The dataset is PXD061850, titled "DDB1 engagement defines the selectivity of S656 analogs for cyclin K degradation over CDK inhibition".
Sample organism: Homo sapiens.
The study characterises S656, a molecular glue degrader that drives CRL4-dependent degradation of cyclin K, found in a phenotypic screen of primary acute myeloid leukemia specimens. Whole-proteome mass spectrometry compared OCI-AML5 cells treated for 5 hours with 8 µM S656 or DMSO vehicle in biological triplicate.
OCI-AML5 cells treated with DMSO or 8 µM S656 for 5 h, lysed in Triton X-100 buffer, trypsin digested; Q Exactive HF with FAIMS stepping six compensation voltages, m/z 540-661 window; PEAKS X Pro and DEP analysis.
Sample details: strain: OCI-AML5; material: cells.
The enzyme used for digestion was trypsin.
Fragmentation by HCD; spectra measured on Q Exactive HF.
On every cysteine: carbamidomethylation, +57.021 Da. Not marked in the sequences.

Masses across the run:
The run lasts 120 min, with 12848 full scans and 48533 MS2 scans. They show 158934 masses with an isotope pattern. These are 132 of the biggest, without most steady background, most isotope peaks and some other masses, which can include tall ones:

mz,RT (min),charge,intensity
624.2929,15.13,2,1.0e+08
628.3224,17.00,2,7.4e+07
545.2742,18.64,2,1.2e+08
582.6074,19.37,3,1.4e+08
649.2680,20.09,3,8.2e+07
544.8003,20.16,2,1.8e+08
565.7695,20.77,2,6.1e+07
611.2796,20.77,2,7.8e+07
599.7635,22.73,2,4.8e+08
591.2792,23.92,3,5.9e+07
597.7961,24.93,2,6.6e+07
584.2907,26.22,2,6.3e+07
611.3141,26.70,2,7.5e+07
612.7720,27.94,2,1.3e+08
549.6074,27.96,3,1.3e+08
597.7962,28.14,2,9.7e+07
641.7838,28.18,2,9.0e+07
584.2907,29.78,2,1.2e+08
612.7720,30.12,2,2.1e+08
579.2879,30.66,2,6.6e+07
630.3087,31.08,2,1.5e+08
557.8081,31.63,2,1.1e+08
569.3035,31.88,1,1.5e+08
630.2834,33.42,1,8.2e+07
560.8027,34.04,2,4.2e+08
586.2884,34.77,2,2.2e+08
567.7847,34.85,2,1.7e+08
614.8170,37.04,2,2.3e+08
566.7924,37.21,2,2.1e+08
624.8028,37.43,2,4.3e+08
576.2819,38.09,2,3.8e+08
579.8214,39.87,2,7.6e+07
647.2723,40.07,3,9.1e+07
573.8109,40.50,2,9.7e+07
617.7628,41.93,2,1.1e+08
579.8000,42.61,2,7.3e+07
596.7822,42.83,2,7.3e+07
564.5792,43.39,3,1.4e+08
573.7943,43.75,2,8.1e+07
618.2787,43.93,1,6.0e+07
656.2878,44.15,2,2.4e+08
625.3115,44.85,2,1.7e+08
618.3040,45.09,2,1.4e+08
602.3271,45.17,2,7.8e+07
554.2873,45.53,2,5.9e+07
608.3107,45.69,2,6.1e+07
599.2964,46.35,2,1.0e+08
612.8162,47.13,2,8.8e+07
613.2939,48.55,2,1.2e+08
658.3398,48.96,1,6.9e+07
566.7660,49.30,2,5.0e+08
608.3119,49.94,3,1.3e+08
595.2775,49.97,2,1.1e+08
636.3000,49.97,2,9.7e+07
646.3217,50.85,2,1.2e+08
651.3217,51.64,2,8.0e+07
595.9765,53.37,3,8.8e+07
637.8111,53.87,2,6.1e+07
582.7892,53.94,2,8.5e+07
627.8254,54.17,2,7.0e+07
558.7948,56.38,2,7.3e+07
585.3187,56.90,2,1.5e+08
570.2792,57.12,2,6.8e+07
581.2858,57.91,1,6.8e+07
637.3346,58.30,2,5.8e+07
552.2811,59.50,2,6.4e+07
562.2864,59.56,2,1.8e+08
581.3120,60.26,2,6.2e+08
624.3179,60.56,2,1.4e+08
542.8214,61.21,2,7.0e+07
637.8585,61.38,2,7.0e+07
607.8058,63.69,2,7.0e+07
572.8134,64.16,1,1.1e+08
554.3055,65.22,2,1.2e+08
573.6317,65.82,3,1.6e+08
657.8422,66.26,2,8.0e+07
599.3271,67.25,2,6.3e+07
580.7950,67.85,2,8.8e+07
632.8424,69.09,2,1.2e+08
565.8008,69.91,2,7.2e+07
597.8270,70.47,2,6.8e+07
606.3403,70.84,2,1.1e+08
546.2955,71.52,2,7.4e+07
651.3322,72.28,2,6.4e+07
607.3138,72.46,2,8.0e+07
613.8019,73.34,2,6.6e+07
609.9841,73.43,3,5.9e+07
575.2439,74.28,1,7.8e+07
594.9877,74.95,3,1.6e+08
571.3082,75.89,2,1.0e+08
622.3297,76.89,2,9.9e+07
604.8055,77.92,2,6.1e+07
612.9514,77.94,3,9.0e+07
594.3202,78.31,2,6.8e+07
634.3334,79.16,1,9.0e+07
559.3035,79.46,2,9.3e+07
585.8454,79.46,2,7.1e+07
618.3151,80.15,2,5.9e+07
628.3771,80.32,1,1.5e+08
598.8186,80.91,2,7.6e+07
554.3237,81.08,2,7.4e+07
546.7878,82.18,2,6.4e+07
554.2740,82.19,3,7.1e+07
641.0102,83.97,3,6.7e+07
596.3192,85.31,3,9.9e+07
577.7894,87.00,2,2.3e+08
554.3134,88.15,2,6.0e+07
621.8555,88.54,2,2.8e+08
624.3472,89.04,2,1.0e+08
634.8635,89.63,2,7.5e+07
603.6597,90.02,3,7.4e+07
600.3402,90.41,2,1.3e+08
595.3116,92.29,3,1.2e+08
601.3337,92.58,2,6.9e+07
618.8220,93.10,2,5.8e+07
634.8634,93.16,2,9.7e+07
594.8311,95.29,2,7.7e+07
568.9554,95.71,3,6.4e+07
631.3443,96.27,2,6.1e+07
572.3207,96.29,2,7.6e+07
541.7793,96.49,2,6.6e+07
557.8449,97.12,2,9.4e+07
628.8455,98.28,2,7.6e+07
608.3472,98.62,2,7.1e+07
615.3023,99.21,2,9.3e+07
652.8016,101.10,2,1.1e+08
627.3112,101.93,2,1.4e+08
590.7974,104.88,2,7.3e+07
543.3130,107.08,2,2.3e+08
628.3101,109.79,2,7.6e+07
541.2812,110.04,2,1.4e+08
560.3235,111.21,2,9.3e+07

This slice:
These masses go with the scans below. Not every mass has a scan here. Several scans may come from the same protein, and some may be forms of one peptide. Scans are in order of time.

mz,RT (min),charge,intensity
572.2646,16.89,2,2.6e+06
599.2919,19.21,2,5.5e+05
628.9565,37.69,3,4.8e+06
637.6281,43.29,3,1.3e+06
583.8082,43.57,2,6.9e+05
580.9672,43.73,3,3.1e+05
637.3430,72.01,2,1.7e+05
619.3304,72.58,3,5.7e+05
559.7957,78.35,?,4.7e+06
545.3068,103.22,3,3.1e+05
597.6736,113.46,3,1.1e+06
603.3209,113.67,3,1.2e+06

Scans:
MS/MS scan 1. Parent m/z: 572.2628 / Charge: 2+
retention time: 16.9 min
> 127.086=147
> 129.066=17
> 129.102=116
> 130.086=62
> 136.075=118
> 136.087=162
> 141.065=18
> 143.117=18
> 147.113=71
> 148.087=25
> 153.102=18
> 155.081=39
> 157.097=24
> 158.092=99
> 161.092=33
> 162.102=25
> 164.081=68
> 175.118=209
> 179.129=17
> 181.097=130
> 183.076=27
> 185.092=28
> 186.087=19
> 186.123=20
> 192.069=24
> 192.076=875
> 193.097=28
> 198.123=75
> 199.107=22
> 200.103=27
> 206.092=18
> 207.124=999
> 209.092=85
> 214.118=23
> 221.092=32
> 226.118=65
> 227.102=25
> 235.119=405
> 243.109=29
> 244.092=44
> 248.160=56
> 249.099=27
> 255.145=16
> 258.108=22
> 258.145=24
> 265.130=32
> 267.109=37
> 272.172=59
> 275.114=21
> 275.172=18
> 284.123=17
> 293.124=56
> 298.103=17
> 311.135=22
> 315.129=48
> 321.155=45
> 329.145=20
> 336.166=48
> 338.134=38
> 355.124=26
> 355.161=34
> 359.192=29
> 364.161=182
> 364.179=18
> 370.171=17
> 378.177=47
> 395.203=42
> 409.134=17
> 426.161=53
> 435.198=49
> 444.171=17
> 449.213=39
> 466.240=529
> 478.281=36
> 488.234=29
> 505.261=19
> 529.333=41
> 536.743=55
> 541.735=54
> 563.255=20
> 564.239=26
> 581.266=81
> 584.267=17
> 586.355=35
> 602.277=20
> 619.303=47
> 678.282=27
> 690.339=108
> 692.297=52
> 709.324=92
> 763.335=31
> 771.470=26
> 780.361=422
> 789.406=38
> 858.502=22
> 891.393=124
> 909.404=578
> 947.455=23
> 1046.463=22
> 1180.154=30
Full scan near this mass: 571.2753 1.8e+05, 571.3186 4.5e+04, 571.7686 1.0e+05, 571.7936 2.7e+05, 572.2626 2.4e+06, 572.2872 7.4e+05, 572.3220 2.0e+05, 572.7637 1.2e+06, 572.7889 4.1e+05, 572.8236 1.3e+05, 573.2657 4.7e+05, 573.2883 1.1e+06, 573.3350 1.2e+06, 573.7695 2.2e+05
Leading candidate: [Delta:H(2)C(2)]-AHEAQDAGYR - probable
Peak identities:
m/z 207.124: a2
m/z 909.404: y8
m/z 466.240: y4
m/z 780.361: y7
m/z 235.119: b2
m/z 175.118: y1
m/z 364.161: b3
m/z 891.393: y8-H2O
m/z 136.075: imm(Y)
m/z 158.092: y1-NH3
m/z 709.324: y6
m/z 581.266: y5
m/z 692.297: y6-NH3
m/z 435.198: b4
m/z 336.166: a3
m/z 315.129: internal AQD
m/z 378.177: y3-NH3
m/z 321.155: y2-NH3
m/z 244.092: internal QD
m/z 395.203: y3
m/z 449.213: y4-NH3
m/z 267.109: internal HE
m/z 221.092: internal GY
m/z 763.335: y7-NH3
m/z 193.097: internal GY-CO
m/z 200.103: internal AQ
m/z 249.099: internal HE-H2O
m/z 678.282: b6
m/z 564.239: y5-NH3
m/z 311.135: internal EAQ-H2O
m/z 1046.463: y9
m/z 329.145: internal EAQ
m/z 563.255: b5
m/z 129.066: internal AG
m/z 444.171: internal EAQD

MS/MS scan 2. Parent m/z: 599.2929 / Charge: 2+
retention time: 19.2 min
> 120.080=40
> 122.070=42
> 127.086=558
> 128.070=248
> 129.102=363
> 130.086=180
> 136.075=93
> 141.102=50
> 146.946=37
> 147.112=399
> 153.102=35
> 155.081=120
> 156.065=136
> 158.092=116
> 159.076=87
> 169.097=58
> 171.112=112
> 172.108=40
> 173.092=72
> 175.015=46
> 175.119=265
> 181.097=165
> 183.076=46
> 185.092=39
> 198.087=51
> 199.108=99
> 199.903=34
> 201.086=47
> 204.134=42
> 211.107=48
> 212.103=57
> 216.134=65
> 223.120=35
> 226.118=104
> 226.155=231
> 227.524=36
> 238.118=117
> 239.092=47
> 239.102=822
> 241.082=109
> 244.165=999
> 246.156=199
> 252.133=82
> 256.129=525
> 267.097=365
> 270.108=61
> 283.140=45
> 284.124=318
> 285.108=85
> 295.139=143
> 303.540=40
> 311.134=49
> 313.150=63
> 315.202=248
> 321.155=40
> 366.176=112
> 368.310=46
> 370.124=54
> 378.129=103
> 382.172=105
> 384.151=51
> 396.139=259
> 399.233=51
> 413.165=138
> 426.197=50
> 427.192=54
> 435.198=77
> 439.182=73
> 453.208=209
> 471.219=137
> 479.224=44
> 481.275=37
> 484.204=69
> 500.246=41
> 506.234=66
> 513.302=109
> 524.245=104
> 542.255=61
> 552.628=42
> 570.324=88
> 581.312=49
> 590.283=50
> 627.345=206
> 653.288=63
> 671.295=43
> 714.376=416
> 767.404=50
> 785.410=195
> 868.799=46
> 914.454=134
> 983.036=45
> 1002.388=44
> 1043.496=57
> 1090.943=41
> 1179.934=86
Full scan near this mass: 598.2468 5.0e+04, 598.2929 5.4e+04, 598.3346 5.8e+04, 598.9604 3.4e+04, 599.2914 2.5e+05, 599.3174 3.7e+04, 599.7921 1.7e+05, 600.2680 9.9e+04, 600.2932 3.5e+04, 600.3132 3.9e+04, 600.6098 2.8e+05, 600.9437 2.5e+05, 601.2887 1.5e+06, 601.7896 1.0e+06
Leading candidate: [Delta:H(2)C(2)]-QEEASGGPTAPK - probable
Peak identities:
m/z 244.165: y2
m/z 127.086: a1
m/z 256.129: a2
m/z 714.376: y8
m/z 147.112: y1
m/z 267.097: b2-NH3
m/z 129.102: y1-H2O
m/z 284.124: b2
m/z 396.139: b3-NH3
m/z 315.202: y3
m/z 226.155: y2-H2O
m/z 627.345: y7
m/z 785.410: y9
m/z 130.086: y1-NH3
m/z 181.097: internal PT-H2O
m/z 413.165: b3
m/z 914.454: y10
m/z 155.081: b1
m/z 171.112: internal PT-CO
m/z 513.302: y5
m/z 199.108: internal PT
m/z 570.324: y6
m/z 159.076: internal AS
m/z 173.092: internal TA
m/z 484.204: b4
m/z 313.150: internal GGPT
m/z 169.097: internal AP
m/z 1043.496: y11
m/z 212.103: internal GGP
m/z 590.283: p-H2O++
m/z 141.102: internal AP-CO
m/z 767.404: y9-H2O
m/z 201.086: internal EA
m/z 183.076: internal EA-H2O

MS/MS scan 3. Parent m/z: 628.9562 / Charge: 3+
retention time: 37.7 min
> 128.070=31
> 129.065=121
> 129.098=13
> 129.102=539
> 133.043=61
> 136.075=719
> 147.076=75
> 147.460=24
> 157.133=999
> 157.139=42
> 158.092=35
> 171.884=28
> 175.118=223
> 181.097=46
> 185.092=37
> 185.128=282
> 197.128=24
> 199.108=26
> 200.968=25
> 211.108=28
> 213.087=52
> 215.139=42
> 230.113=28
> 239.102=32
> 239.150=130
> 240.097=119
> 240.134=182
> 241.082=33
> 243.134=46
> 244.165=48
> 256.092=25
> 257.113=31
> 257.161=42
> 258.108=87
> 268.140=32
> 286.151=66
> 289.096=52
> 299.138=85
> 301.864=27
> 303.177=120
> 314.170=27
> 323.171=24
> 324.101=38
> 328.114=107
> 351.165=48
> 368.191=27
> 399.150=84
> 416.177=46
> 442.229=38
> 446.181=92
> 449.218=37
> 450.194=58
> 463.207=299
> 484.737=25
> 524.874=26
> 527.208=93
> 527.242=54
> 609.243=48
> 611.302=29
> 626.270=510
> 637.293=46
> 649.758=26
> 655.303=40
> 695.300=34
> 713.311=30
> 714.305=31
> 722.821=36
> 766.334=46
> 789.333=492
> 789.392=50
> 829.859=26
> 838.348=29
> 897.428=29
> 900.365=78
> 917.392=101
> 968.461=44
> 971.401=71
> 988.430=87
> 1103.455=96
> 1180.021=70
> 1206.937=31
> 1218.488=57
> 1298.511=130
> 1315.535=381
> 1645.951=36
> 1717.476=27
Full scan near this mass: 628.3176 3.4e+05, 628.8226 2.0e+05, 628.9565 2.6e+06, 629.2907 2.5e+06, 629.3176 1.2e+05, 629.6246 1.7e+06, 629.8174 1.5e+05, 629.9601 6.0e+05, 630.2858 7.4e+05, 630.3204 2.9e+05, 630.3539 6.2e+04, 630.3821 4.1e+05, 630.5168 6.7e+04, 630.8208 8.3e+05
Leading candidate: ALEQKPDDAQYYCQR - confident
Peak identities:
m/z 157.133: a2
m/z 136.075: imm(Y)
m/z 626.270: y4
m/z 789.333: y5
m/z 1315.535: y10
m/z 463.207: y3
m/z 185.128: b2
m/z 175.118: y1
m/z 1298.511: y10-NH3
m/z 303.177: y2
m/z 240.097: internal EQ-H2O
m/z 328.114: internal PDD
m/z 917.392: y6
m/z 1103.455: y8
m/z 527.208: internal PDDAQ
m/z 446.181: y3-NH3
m/z 258.108: internal EQ
m/z 988.430: y7
m/z 399.150: internal PDDA
m/z 900.365: y6-NH3
m/z 971.401: y7-NH3
m/z 286.151: y2-NH3
m/z 133.043: imm(C(cam))
m/z 1218.488: y9
m/z 213.087: internal PD
m/z 289.096: internal CQ
m/z 609.243: y4-NH3
m/z 243.134: internal LE
m/z 968.461: b9
m/z 215.139: internal LE-CO
m/z 257.161: internal QK
m/z 324.101: internal YC
m/z 442.229: b4
m/z 449.218: b8++
m/z 185.092: internal PD-CO
m/z 158.092: y1-NH3
m/z 713.311: y11-H2O++
m/z 897.428: b8
m/z 230.113: internal EQ-CO
m/z 314.170: b3
m/z 649.758: y10-NH3++
m/z 484.737: b9++

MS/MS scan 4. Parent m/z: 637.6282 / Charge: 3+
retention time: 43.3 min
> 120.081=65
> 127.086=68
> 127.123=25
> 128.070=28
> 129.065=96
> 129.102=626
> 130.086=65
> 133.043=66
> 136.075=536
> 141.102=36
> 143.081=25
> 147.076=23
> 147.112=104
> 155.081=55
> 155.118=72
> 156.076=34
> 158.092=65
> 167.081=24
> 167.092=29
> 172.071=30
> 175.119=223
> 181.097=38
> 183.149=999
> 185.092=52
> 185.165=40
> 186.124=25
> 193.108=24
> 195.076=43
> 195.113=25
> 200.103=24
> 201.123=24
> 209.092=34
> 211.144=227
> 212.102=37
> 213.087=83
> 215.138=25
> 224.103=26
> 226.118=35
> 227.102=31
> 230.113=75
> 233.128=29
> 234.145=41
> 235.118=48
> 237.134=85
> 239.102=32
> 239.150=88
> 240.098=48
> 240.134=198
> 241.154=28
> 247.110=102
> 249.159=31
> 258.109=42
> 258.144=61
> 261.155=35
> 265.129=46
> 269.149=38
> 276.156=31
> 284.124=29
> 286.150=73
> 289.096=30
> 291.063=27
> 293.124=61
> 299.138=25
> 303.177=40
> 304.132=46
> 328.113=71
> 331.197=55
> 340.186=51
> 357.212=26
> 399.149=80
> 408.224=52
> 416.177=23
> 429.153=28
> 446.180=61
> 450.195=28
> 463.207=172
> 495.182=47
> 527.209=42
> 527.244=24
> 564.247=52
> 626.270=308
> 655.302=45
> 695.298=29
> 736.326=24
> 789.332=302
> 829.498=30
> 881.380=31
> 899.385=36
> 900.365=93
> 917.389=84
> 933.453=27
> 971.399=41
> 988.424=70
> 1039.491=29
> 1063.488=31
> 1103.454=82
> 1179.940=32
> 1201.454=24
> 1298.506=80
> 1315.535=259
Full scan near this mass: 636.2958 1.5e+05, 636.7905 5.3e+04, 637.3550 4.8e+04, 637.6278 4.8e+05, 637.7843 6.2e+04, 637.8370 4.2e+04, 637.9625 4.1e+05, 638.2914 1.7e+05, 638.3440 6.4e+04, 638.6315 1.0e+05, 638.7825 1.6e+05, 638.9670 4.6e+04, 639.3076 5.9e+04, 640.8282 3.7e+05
Against scan 3, the neutral mass is about 26.02 Da heavier. Recurring here: that scan's y2, y3, y4, y5, y6, y7, y8 and y10. Shifted by that mass: that scan's b2 to 211.144, b3 to 340.186.
Leading candidate: [Delta:H(2)C(2)]-ALEQKPDDAQYYCQR - probable
Peak identities:
m/z 183.149: a2
m/z 136.075: imm(Y)
m/z 626.270: y4
m/z 789.332: y5
m/z 1315.535: y10
m/z 211.144: b2
m/z 175.119: y1
m/z 463.207: y3
m/z 900.365: y6-NH3
m/z 917.389: y6
m/z 213.087: internal PD
m/z 1103.454: y8
m/z 399.149: internal PDDA
m/z 1298.506: y10-NH3
m/z 230.113: internal EQ-CO
m/z 286.150: y2-NH3
m/z 328.113: internal PDD
m/z 988.424: y7
m/z 133.043: imm(C(cam))
m/z 158.092: y1-NH3
m/z 446.180: y3-NH3
m/z 185.092: internal PD-CO
m/z 340.186: b3
m/z 240.098: internal EQ-H2O
m/z 258.109: internal EQ
m/z 527.209: internal PDDAQ
m/z 971.399: y7-NH3
m/z 303.177: y2
m/z 289.096: internal CQ
m/z 1201.454: y9-NH3
m/z 200.103: internal AQ

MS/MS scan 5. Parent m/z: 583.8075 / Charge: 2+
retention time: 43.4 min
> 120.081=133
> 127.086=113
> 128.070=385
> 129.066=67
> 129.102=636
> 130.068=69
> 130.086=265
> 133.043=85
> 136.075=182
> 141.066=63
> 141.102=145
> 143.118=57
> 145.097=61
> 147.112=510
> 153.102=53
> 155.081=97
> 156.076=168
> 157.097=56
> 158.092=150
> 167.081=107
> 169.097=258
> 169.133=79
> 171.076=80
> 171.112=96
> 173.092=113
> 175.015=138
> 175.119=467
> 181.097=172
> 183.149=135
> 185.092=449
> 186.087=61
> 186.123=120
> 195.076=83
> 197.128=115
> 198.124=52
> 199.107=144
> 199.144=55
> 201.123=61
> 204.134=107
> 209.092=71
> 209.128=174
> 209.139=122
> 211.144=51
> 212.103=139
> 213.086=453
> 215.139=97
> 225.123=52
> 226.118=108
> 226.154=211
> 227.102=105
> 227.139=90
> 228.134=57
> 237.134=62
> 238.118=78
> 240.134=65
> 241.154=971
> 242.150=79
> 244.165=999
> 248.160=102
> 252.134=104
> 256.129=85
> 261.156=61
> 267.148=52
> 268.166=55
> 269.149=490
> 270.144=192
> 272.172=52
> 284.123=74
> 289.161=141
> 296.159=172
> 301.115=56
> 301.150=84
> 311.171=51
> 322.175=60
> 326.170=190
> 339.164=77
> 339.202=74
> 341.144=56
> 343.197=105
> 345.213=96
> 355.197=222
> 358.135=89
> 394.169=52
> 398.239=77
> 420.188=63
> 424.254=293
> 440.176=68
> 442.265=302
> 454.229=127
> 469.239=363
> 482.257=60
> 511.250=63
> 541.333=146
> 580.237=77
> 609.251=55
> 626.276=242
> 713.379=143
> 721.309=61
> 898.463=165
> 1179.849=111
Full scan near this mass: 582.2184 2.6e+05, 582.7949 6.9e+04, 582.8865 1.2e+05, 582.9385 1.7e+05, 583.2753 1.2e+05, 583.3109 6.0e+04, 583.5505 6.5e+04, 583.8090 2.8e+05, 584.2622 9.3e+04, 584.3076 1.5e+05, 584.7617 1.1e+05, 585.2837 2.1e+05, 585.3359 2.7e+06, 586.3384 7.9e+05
Leading candidate: [Delta:H(2)C(2)]-LEGQGDVPTPK - probable
Peak identities:
m/z 244.165: y2
m/z 241.154: a2
m/z 129.102: y1-H2O
m/z 147.112: y1
m/z 269.149: b2
m/z 442.265: y4
m/z 424.254: y4-H2O
m/z 130.086: y1-NH3
m/z 626.276: b6
m/z 226.154: y2-H2O
m/z 326.170: b3
m/z 296.159: internal PTP
m/z 898.463: y9
m/z 541.333: y5
m/z 713.379: y7
m/z 454.229: b4
m/z 345.213: y3
m/z 227.139: y2-NH3
m/z 358.135: internal GQGD
m/z 511.250: b5
m/z 301.115: internal QGD
m/z 609.251: b6-NH3

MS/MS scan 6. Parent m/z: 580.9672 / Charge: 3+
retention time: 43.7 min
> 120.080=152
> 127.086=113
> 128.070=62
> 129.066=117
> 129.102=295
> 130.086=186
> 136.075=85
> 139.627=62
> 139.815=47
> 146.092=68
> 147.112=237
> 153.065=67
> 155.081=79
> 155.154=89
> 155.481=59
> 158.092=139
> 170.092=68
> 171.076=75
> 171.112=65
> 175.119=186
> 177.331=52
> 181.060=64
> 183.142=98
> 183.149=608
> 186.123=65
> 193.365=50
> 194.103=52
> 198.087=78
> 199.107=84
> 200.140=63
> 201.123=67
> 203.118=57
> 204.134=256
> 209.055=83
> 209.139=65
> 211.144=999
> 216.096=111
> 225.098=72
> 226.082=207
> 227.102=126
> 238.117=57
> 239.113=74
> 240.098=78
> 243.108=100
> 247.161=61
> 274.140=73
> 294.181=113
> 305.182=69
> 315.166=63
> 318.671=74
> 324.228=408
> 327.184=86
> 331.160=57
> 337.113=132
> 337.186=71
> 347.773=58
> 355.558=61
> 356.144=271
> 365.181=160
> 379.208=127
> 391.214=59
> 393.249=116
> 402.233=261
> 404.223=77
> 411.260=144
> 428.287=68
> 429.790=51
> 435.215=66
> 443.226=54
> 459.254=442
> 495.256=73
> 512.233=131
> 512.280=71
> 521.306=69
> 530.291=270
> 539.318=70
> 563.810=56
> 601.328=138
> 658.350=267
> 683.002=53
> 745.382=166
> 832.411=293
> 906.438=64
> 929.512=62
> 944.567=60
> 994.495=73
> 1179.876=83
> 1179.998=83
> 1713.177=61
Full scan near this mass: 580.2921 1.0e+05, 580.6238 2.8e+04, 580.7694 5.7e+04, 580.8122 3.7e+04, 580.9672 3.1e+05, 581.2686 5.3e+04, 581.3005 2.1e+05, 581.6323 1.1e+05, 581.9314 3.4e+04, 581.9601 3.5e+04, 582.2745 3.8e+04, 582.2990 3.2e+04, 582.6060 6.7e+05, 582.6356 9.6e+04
Leading candidate: [Delta:H(2)C(2)]-LALSQNQQSSGAAGPTGK - probable
Peak identities:
m/z 211.144: b2
m/z 183.149: a2
m/z 459.254: y5
m/z 324.228: b3
m/z 129.102: y1-H2O
m/z 832.411: y10
m/z 530.291: y6
m/z 658.350: y8
m/z 402.233: y4
m/z 204.134: y2
m/z 147.112: y1
m/z 130.086: y1-NH3
m/z 745.382: y9
m/z 411.260: b4
m/z 601.328: y7
m/z 129.066: internal GA
m/z 393.249: b4-H2O
m/z 127.086: internal GP-CO
m/z 216.096: internal SQ
m/z 243.108: internal QN
m/z 199.107: internal PT
m/z 155.081: internal GP
m/z 198.087: internal SQ-H2O
m/z 512.280: y6-H2O
m/z 539.318: b5
m/z 305.182: y3
m/z 521.306: b5-H2O
m/z 201.123: internal LS
m/z 186.123: y2-H2O
m/z 171.112: internal PT-CO
m/z 443.226: internal LSQN

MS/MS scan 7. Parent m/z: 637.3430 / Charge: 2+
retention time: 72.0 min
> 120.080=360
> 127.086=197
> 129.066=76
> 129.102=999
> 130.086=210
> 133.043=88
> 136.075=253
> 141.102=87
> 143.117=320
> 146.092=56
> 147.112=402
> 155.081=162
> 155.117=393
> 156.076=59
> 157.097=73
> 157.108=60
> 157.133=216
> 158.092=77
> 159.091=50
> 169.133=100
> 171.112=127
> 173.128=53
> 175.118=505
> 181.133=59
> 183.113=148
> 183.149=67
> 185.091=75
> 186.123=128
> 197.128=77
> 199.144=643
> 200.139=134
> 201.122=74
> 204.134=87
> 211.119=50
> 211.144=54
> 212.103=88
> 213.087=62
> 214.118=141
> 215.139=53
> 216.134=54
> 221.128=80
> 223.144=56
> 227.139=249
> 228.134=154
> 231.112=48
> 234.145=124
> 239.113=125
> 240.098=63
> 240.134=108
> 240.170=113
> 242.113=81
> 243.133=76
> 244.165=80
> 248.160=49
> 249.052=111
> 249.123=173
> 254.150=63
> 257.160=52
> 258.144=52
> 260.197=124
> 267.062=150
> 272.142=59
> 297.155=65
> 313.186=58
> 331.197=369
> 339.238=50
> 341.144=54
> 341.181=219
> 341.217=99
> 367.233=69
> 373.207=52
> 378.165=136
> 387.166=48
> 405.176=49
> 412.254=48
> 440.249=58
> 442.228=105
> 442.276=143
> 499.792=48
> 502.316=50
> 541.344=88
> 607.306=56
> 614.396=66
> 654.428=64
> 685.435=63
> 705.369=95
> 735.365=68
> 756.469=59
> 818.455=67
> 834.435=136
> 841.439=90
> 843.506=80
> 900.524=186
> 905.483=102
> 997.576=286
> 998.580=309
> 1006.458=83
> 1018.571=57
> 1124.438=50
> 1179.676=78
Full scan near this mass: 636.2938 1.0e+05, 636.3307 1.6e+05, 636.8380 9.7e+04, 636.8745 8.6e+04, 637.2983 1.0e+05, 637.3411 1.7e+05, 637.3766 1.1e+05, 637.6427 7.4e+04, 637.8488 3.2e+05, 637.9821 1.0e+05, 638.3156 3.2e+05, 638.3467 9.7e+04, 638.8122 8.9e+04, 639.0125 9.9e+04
Leading candidate: [Delta:H(2)C(2)]-TVNVVQFEPSK - probable
Peak identities:
m/z 129.102: y1-H2O
m/z 199.144: a2
m/z 147.112: y1
m/z 331.197: y3
m/z 120.080: imm(F)
m/z 227.139: b2
m/z 341.181: b3
m/z 130.086: y1-NH3
m/z 834.435: y7
m/z 234.145: y2
m/z 442.228: y4-H2O
m/z 735.365: y6
m/z 440.249: b4
m/z 313.186: a3
m/z 607.306: y5
m/z 216.134: y2-H2O
m/z 405.176: internal QFE
m/z 387.166: internal QFE-H2O
m/z 412.254: a4

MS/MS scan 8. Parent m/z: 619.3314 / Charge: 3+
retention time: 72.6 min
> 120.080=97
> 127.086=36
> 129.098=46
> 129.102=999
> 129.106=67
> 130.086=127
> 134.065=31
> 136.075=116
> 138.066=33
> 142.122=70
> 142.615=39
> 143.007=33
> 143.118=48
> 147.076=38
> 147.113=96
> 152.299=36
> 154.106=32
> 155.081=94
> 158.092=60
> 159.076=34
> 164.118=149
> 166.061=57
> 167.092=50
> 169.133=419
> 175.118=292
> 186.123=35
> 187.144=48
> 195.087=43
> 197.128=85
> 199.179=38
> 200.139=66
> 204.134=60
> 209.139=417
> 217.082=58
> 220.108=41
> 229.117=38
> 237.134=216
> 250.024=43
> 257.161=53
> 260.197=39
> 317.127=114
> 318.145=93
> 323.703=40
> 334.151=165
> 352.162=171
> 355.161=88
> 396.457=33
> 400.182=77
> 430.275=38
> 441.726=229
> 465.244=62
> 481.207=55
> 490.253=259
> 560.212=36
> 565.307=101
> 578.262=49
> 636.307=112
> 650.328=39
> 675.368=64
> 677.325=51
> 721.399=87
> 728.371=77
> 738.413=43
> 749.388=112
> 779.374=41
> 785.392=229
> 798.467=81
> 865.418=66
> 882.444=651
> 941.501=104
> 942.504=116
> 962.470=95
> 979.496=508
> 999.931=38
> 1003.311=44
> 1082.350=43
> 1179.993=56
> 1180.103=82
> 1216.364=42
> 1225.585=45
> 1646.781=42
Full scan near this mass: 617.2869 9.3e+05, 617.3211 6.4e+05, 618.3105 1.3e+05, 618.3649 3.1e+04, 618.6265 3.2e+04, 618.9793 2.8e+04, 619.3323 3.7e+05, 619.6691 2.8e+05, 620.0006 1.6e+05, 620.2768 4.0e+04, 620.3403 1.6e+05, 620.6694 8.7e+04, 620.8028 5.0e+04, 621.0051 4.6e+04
Leading candidate: HVDLGGGLKPPGYYVQR - confident
Peak identities:
m/z 882.444: y7
m/z 979.496: y8
m/z 209.139: a2
m/z 175.118: y1
m/z 490.253: y8++
m/z 441.726: y7++
m/z 785.392: y6
m/z 237.134: b2
m/z 352.162: b3
m/z 334.151: b3-H2O
m/z 136.075: imm(Y)
m/z 749.388: b8
m/z 636.307: b7
m/z 565.307: y4
m/z 962.470: y8-NH3
m/z 155.081: internal PG
m/z 318.145: internal PGY
m/z 721.399: a8
m/z 728.371: y5
m/z 865.418: y7-NH3
m/z 465.244: b4
m/z 158.092: y1-NH3
m/z 481.207: internal PGYY
m/z 677.325: internal PPGYYV
m/z 578.262: internal PPGYY
m/z 229.117: internal DL
m/z 127.086: internal PG-CO

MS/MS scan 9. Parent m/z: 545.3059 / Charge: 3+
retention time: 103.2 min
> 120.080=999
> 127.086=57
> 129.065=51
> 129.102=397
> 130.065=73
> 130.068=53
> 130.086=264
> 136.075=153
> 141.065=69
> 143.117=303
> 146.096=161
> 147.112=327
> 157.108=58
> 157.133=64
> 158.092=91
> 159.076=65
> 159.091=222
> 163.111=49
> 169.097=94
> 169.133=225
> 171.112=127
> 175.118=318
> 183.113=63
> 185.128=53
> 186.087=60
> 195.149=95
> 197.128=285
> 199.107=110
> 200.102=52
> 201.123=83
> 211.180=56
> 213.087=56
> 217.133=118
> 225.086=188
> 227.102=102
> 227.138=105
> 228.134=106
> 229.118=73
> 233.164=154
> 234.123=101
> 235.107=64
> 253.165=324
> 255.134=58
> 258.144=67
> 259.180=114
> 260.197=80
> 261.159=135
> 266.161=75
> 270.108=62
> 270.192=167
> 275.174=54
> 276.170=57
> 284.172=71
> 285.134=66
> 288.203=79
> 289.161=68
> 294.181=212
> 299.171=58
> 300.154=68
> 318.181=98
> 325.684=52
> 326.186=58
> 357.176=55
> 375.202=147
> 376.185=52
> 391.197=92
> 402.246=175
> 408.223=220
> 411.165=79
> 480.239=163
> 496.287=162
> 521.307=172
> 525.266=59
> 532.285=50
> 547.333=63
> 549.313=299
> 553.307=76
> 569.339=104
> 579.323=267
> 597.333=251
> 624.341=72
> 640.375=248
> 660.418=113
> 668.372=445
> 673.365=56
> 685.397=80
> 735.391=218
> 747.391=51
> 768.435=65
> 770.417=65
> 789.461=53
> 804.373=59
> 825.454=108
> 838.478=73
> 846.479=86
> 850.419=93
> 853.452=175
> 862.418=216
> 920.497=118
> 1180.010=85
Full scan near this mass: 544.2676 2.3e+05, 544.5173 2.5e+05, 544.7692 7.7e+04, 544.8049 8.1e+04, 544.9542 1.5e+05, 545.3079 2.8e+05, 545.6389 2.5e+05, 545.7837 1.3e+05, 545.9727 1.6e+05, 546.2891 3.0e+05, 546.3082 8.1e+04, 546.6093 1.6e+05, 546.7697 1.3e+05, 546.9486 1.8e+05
Leading candidate: LRPETAQGIFLNFK - confident
Peak identities:
m/z 120.080: imm(F)
m/z 668.372: b6
m/z 129.102: y1-H2O
m/z 147.112: y1
m/z 253.165: b2-NH3
m/z 175.118: b3-H2O++
m/z 579.323: b5-H2O
m/z 130.086: y1-NH3
m/z 597.333: b5
m/z 640.375: a6
m/z 408.223: y3
m/z 735.391: b13-H2O++
m/z 294.181: y2
m/z 853.452: b8
m/z 521.307: y4
m/z 270.192: b2
m/z 496.287: b4
m/z 375.202: internal FLN
m/z 261.159: y4++
m/z 825.454: a8
m/z 569.339: a5
m/z 318.181: internal GIF
m/z 391.197: y3-NH3
m/z 838.478: y7
m/z 299.171: b5++
m/z 276.170: y2-H2O
m/z 127.086: b2-NH3++
m/z 325.684: b6-H2O++

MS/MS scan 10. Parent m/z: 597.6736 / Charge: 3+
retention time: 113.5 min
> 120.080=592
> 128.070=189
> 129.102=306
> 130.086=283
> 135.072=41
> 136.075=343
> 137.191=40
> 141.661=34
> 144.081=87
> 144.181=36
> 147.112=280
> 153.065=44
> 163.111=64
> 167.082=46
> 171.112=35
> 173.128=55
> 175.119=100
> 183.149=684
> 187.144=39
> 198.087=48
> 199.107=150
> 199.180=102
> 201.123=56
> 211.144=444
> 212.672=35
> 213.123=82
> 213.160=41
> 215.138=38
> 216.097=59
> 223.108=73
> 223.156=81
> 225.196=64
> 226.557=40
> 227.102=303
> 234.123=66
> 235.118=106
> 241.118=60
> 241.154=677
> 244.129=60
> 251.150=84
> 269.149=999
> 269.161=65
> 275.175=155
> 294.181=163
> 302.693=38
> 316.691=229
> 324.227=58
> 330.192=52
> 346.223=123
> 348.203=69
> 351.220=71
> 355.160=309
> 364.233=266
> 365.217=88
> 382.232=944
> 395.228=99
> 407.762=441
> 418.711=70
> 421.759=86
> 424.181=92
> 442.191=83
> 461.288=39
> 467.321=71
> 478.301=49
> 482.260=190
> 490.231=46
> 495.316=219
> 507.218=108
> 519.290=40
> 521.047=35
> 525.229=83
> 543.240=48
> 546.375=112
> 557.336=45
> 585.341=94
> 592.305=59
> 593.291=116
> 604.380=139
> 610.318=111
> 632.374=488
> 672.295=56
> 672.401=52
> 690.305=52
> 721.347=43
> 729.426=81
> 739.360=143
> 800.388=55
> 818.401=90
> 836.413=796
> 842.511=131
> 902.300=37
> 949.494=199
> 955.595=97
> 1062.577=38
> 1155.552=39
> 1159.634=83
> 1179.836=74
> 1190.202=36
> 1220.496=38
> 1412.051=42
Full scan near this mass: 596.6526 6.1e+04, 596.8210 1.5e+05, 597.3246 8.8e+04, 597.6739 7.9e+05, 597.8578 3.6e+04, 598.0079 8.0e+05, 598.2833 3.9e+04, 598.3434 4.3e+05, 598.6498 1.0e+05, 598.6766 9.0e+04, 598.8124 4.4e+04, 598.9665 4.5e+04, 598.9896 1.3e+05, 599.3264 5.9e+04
Leading candidate: [Delta:H(2)C(2)]-LELLHPIIPEQSTFK - probable
Peak identities:
m/z 269.149: b2
m/z 382.232: b3
m/z 836.413: y7
m/z 183.149: internal PI-CO
m/z 241.154: a2
m/z 120.080: imm(F)
m/z 632.374: b5
m/z 211.144: internal PI
m/z 355.160: internal PEQ
m/z 129.102: y1-H2O
m/z 227.102: internal PE
m/z 130.086: y1-NH3
m/z 147.112: y1
m/z 364.233: internal LLH
m/z 316.691: b5++
m/z 495.316: b4
m/z 949.494: y8
m/z 482.260: y4
m/z 294.181: y2
m/z 199.107: internal PE-CO
m/z 739.360: y6
m/z 604.380: a5
m/z 842.511: b7
m/z 593.291: y5-NH3
m/z 610.318: y5
m/z 235.118: internal HP
m/z 395.228: y3
m/z 955.595: b8
m/z 818.401: y7-H2O
m/z 365.217: b6++
m/z 421.759: b7++
m/z 251.150: internal LH
m/z 1159.634: y10
m/z 442.191: internal PEQS
m/z 729.426: b6
m/z 223.156: internal LH-CO
m/z 467.321: a4
m/z 418.711: y7++
m/z 348.203: internal LHP
m/z 592.305: y5-H2O
m/z 216.097: internal QS
m/z 324.227: internal PII
m/z 690.305: internal PEQSTF
m/z 478.301: b8++
m/z 543.240: internal PEQST
m/z 198.087: internal QS-H2O
m/z 721.347: y6-H2O
m/z 461.288: internal LLHP
m/z 1062.577: y9

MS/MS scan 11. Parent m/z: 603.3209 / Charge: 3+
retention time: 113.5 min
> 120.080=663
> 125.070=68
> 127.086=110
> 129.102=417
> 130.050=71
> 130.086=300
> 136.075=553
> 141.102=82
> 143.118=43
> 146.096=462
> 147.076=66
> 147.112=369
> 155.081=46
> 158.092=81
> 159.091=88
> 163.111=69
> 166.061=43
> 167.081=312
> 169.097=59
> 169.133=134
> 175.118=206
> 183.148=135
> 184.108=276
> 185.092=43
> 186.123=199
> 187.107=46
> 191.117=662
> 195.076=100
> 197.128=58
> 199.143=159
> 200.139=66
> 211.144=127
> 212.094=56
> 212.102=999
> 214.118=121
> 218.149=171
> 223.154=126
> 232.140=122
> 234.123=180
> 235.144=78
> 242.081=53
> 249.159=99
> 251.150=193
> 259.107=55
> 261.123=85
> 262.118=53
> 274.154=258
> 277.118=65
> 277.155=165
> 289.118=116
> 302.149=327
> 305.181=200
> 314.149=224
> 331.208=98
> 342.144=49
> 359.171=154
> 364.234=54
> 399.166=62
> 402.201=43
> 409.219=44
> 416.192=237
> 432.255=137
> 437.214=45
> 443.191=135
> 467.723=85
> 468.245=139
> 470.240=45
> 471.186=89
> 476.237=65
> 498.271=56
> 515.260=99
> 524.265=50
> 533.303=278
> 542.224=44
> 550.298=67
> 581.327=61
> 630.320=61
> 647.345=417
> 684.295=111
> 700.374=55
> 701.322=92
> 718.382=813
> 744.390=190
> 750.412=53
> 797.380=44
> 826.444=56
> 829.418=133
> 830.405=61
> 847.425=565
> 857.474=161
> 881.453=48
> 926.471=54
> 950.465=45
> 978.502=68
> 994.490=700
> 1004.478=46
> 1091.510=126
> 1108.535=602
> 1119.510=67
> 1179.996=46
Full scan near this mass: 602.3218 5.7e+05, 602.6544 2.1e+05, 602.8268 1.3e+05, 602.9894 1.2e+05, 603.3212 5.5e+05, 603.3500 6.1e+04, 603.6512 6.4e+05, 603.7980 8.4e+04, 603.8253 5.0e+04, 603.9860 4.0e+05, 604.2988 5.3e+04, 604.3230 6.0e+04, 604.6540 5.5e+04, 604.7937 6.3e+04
Leading candidate: [Delta:H(2)C(2)]-FQNVADLHLYLYSAK - probable
Peak identities:
m/z 120.080: imm(F)
m/z 136.075: imm(Y)
m/z 146.096: a1
m/z 129.102: y1-H2O
m/z 647.345: y11++
m/z 147.112: y1
m/z 302.149: b2
m/z 130.086: y1-NH3
m/z 274.154: a2
m/z 416.192: b3
m/z 305.181: y3
m/z 744.390: y6
m/z 218.149: y2
m/z 857.474: y7
m/z 468.245: y4
m/z 684.295: b6-NH3
m/z 515.260: b4
m/z 701.322: b6
m/z 467.723: b8-NH3++
m/z 200.139: y2-H2O
m/z 476.237: b8++
m/z 399.166: b3-NH3
m/z 581.327: y5
m/z 364.234: internal LHL
m/z 524.265: b9-NH3++
m/z 437.214: internal ADLH
m/z 797.380: b7-NH3

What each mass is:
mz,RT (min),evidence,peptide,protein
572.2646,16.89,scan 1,[Delta:H(2)C(2)]-AHEAQDAGYR,PPP3CA (or a close relative)
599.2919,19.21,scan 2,[Delta:H(2)C(2)]-QEEASGGPTAPK,VASP
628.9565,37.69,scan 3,ALEQKPDDAQYYCQR,SUGT1
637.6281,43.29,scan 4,[Delta:H(2)C(2)]-ALEQKPDDAQYYCQR,SUGT1
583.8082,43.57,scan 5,[Delta:H(2)C(2)]-LEGQGDVPTPK,SUGT1
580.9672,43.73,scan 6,[Delta:H(2)C(2)]-LALSQNQQSSGAAGPTGK,LUC7L3
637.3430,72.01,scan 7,[Delta:H(2)C(2)]-TVNVVQFEPSK,GARS1
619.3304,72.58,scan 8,HVDLGGGLKPPGYYVQR,HECTD1
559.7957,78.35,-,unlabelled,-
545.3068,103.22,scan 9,LRPETAQGIFLNFK,GARS1
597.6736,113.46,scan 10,[Delta:H(2)C(2)]-LELLHPIIPEQSTFK,SUGT1
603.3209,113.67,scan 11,[Delta:H(2)C(2)]-FQNVADLHLYLYSAK,GARS1

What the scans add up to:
- Scans 3, 4, 5 and 10: 3 peptides of Protein SGT1 homolog (SUGT1, Q9Y2Z0). These scans cover residues 37-51, 222-236 and 257-267 of its 365 residues.
- Scans 7, 9 and 11: 3 peptides of Glycine--tRNA ligase (GARS1, P41250). These scans cover residues 296-309, 365-379 and 491-501 of its 739 residues.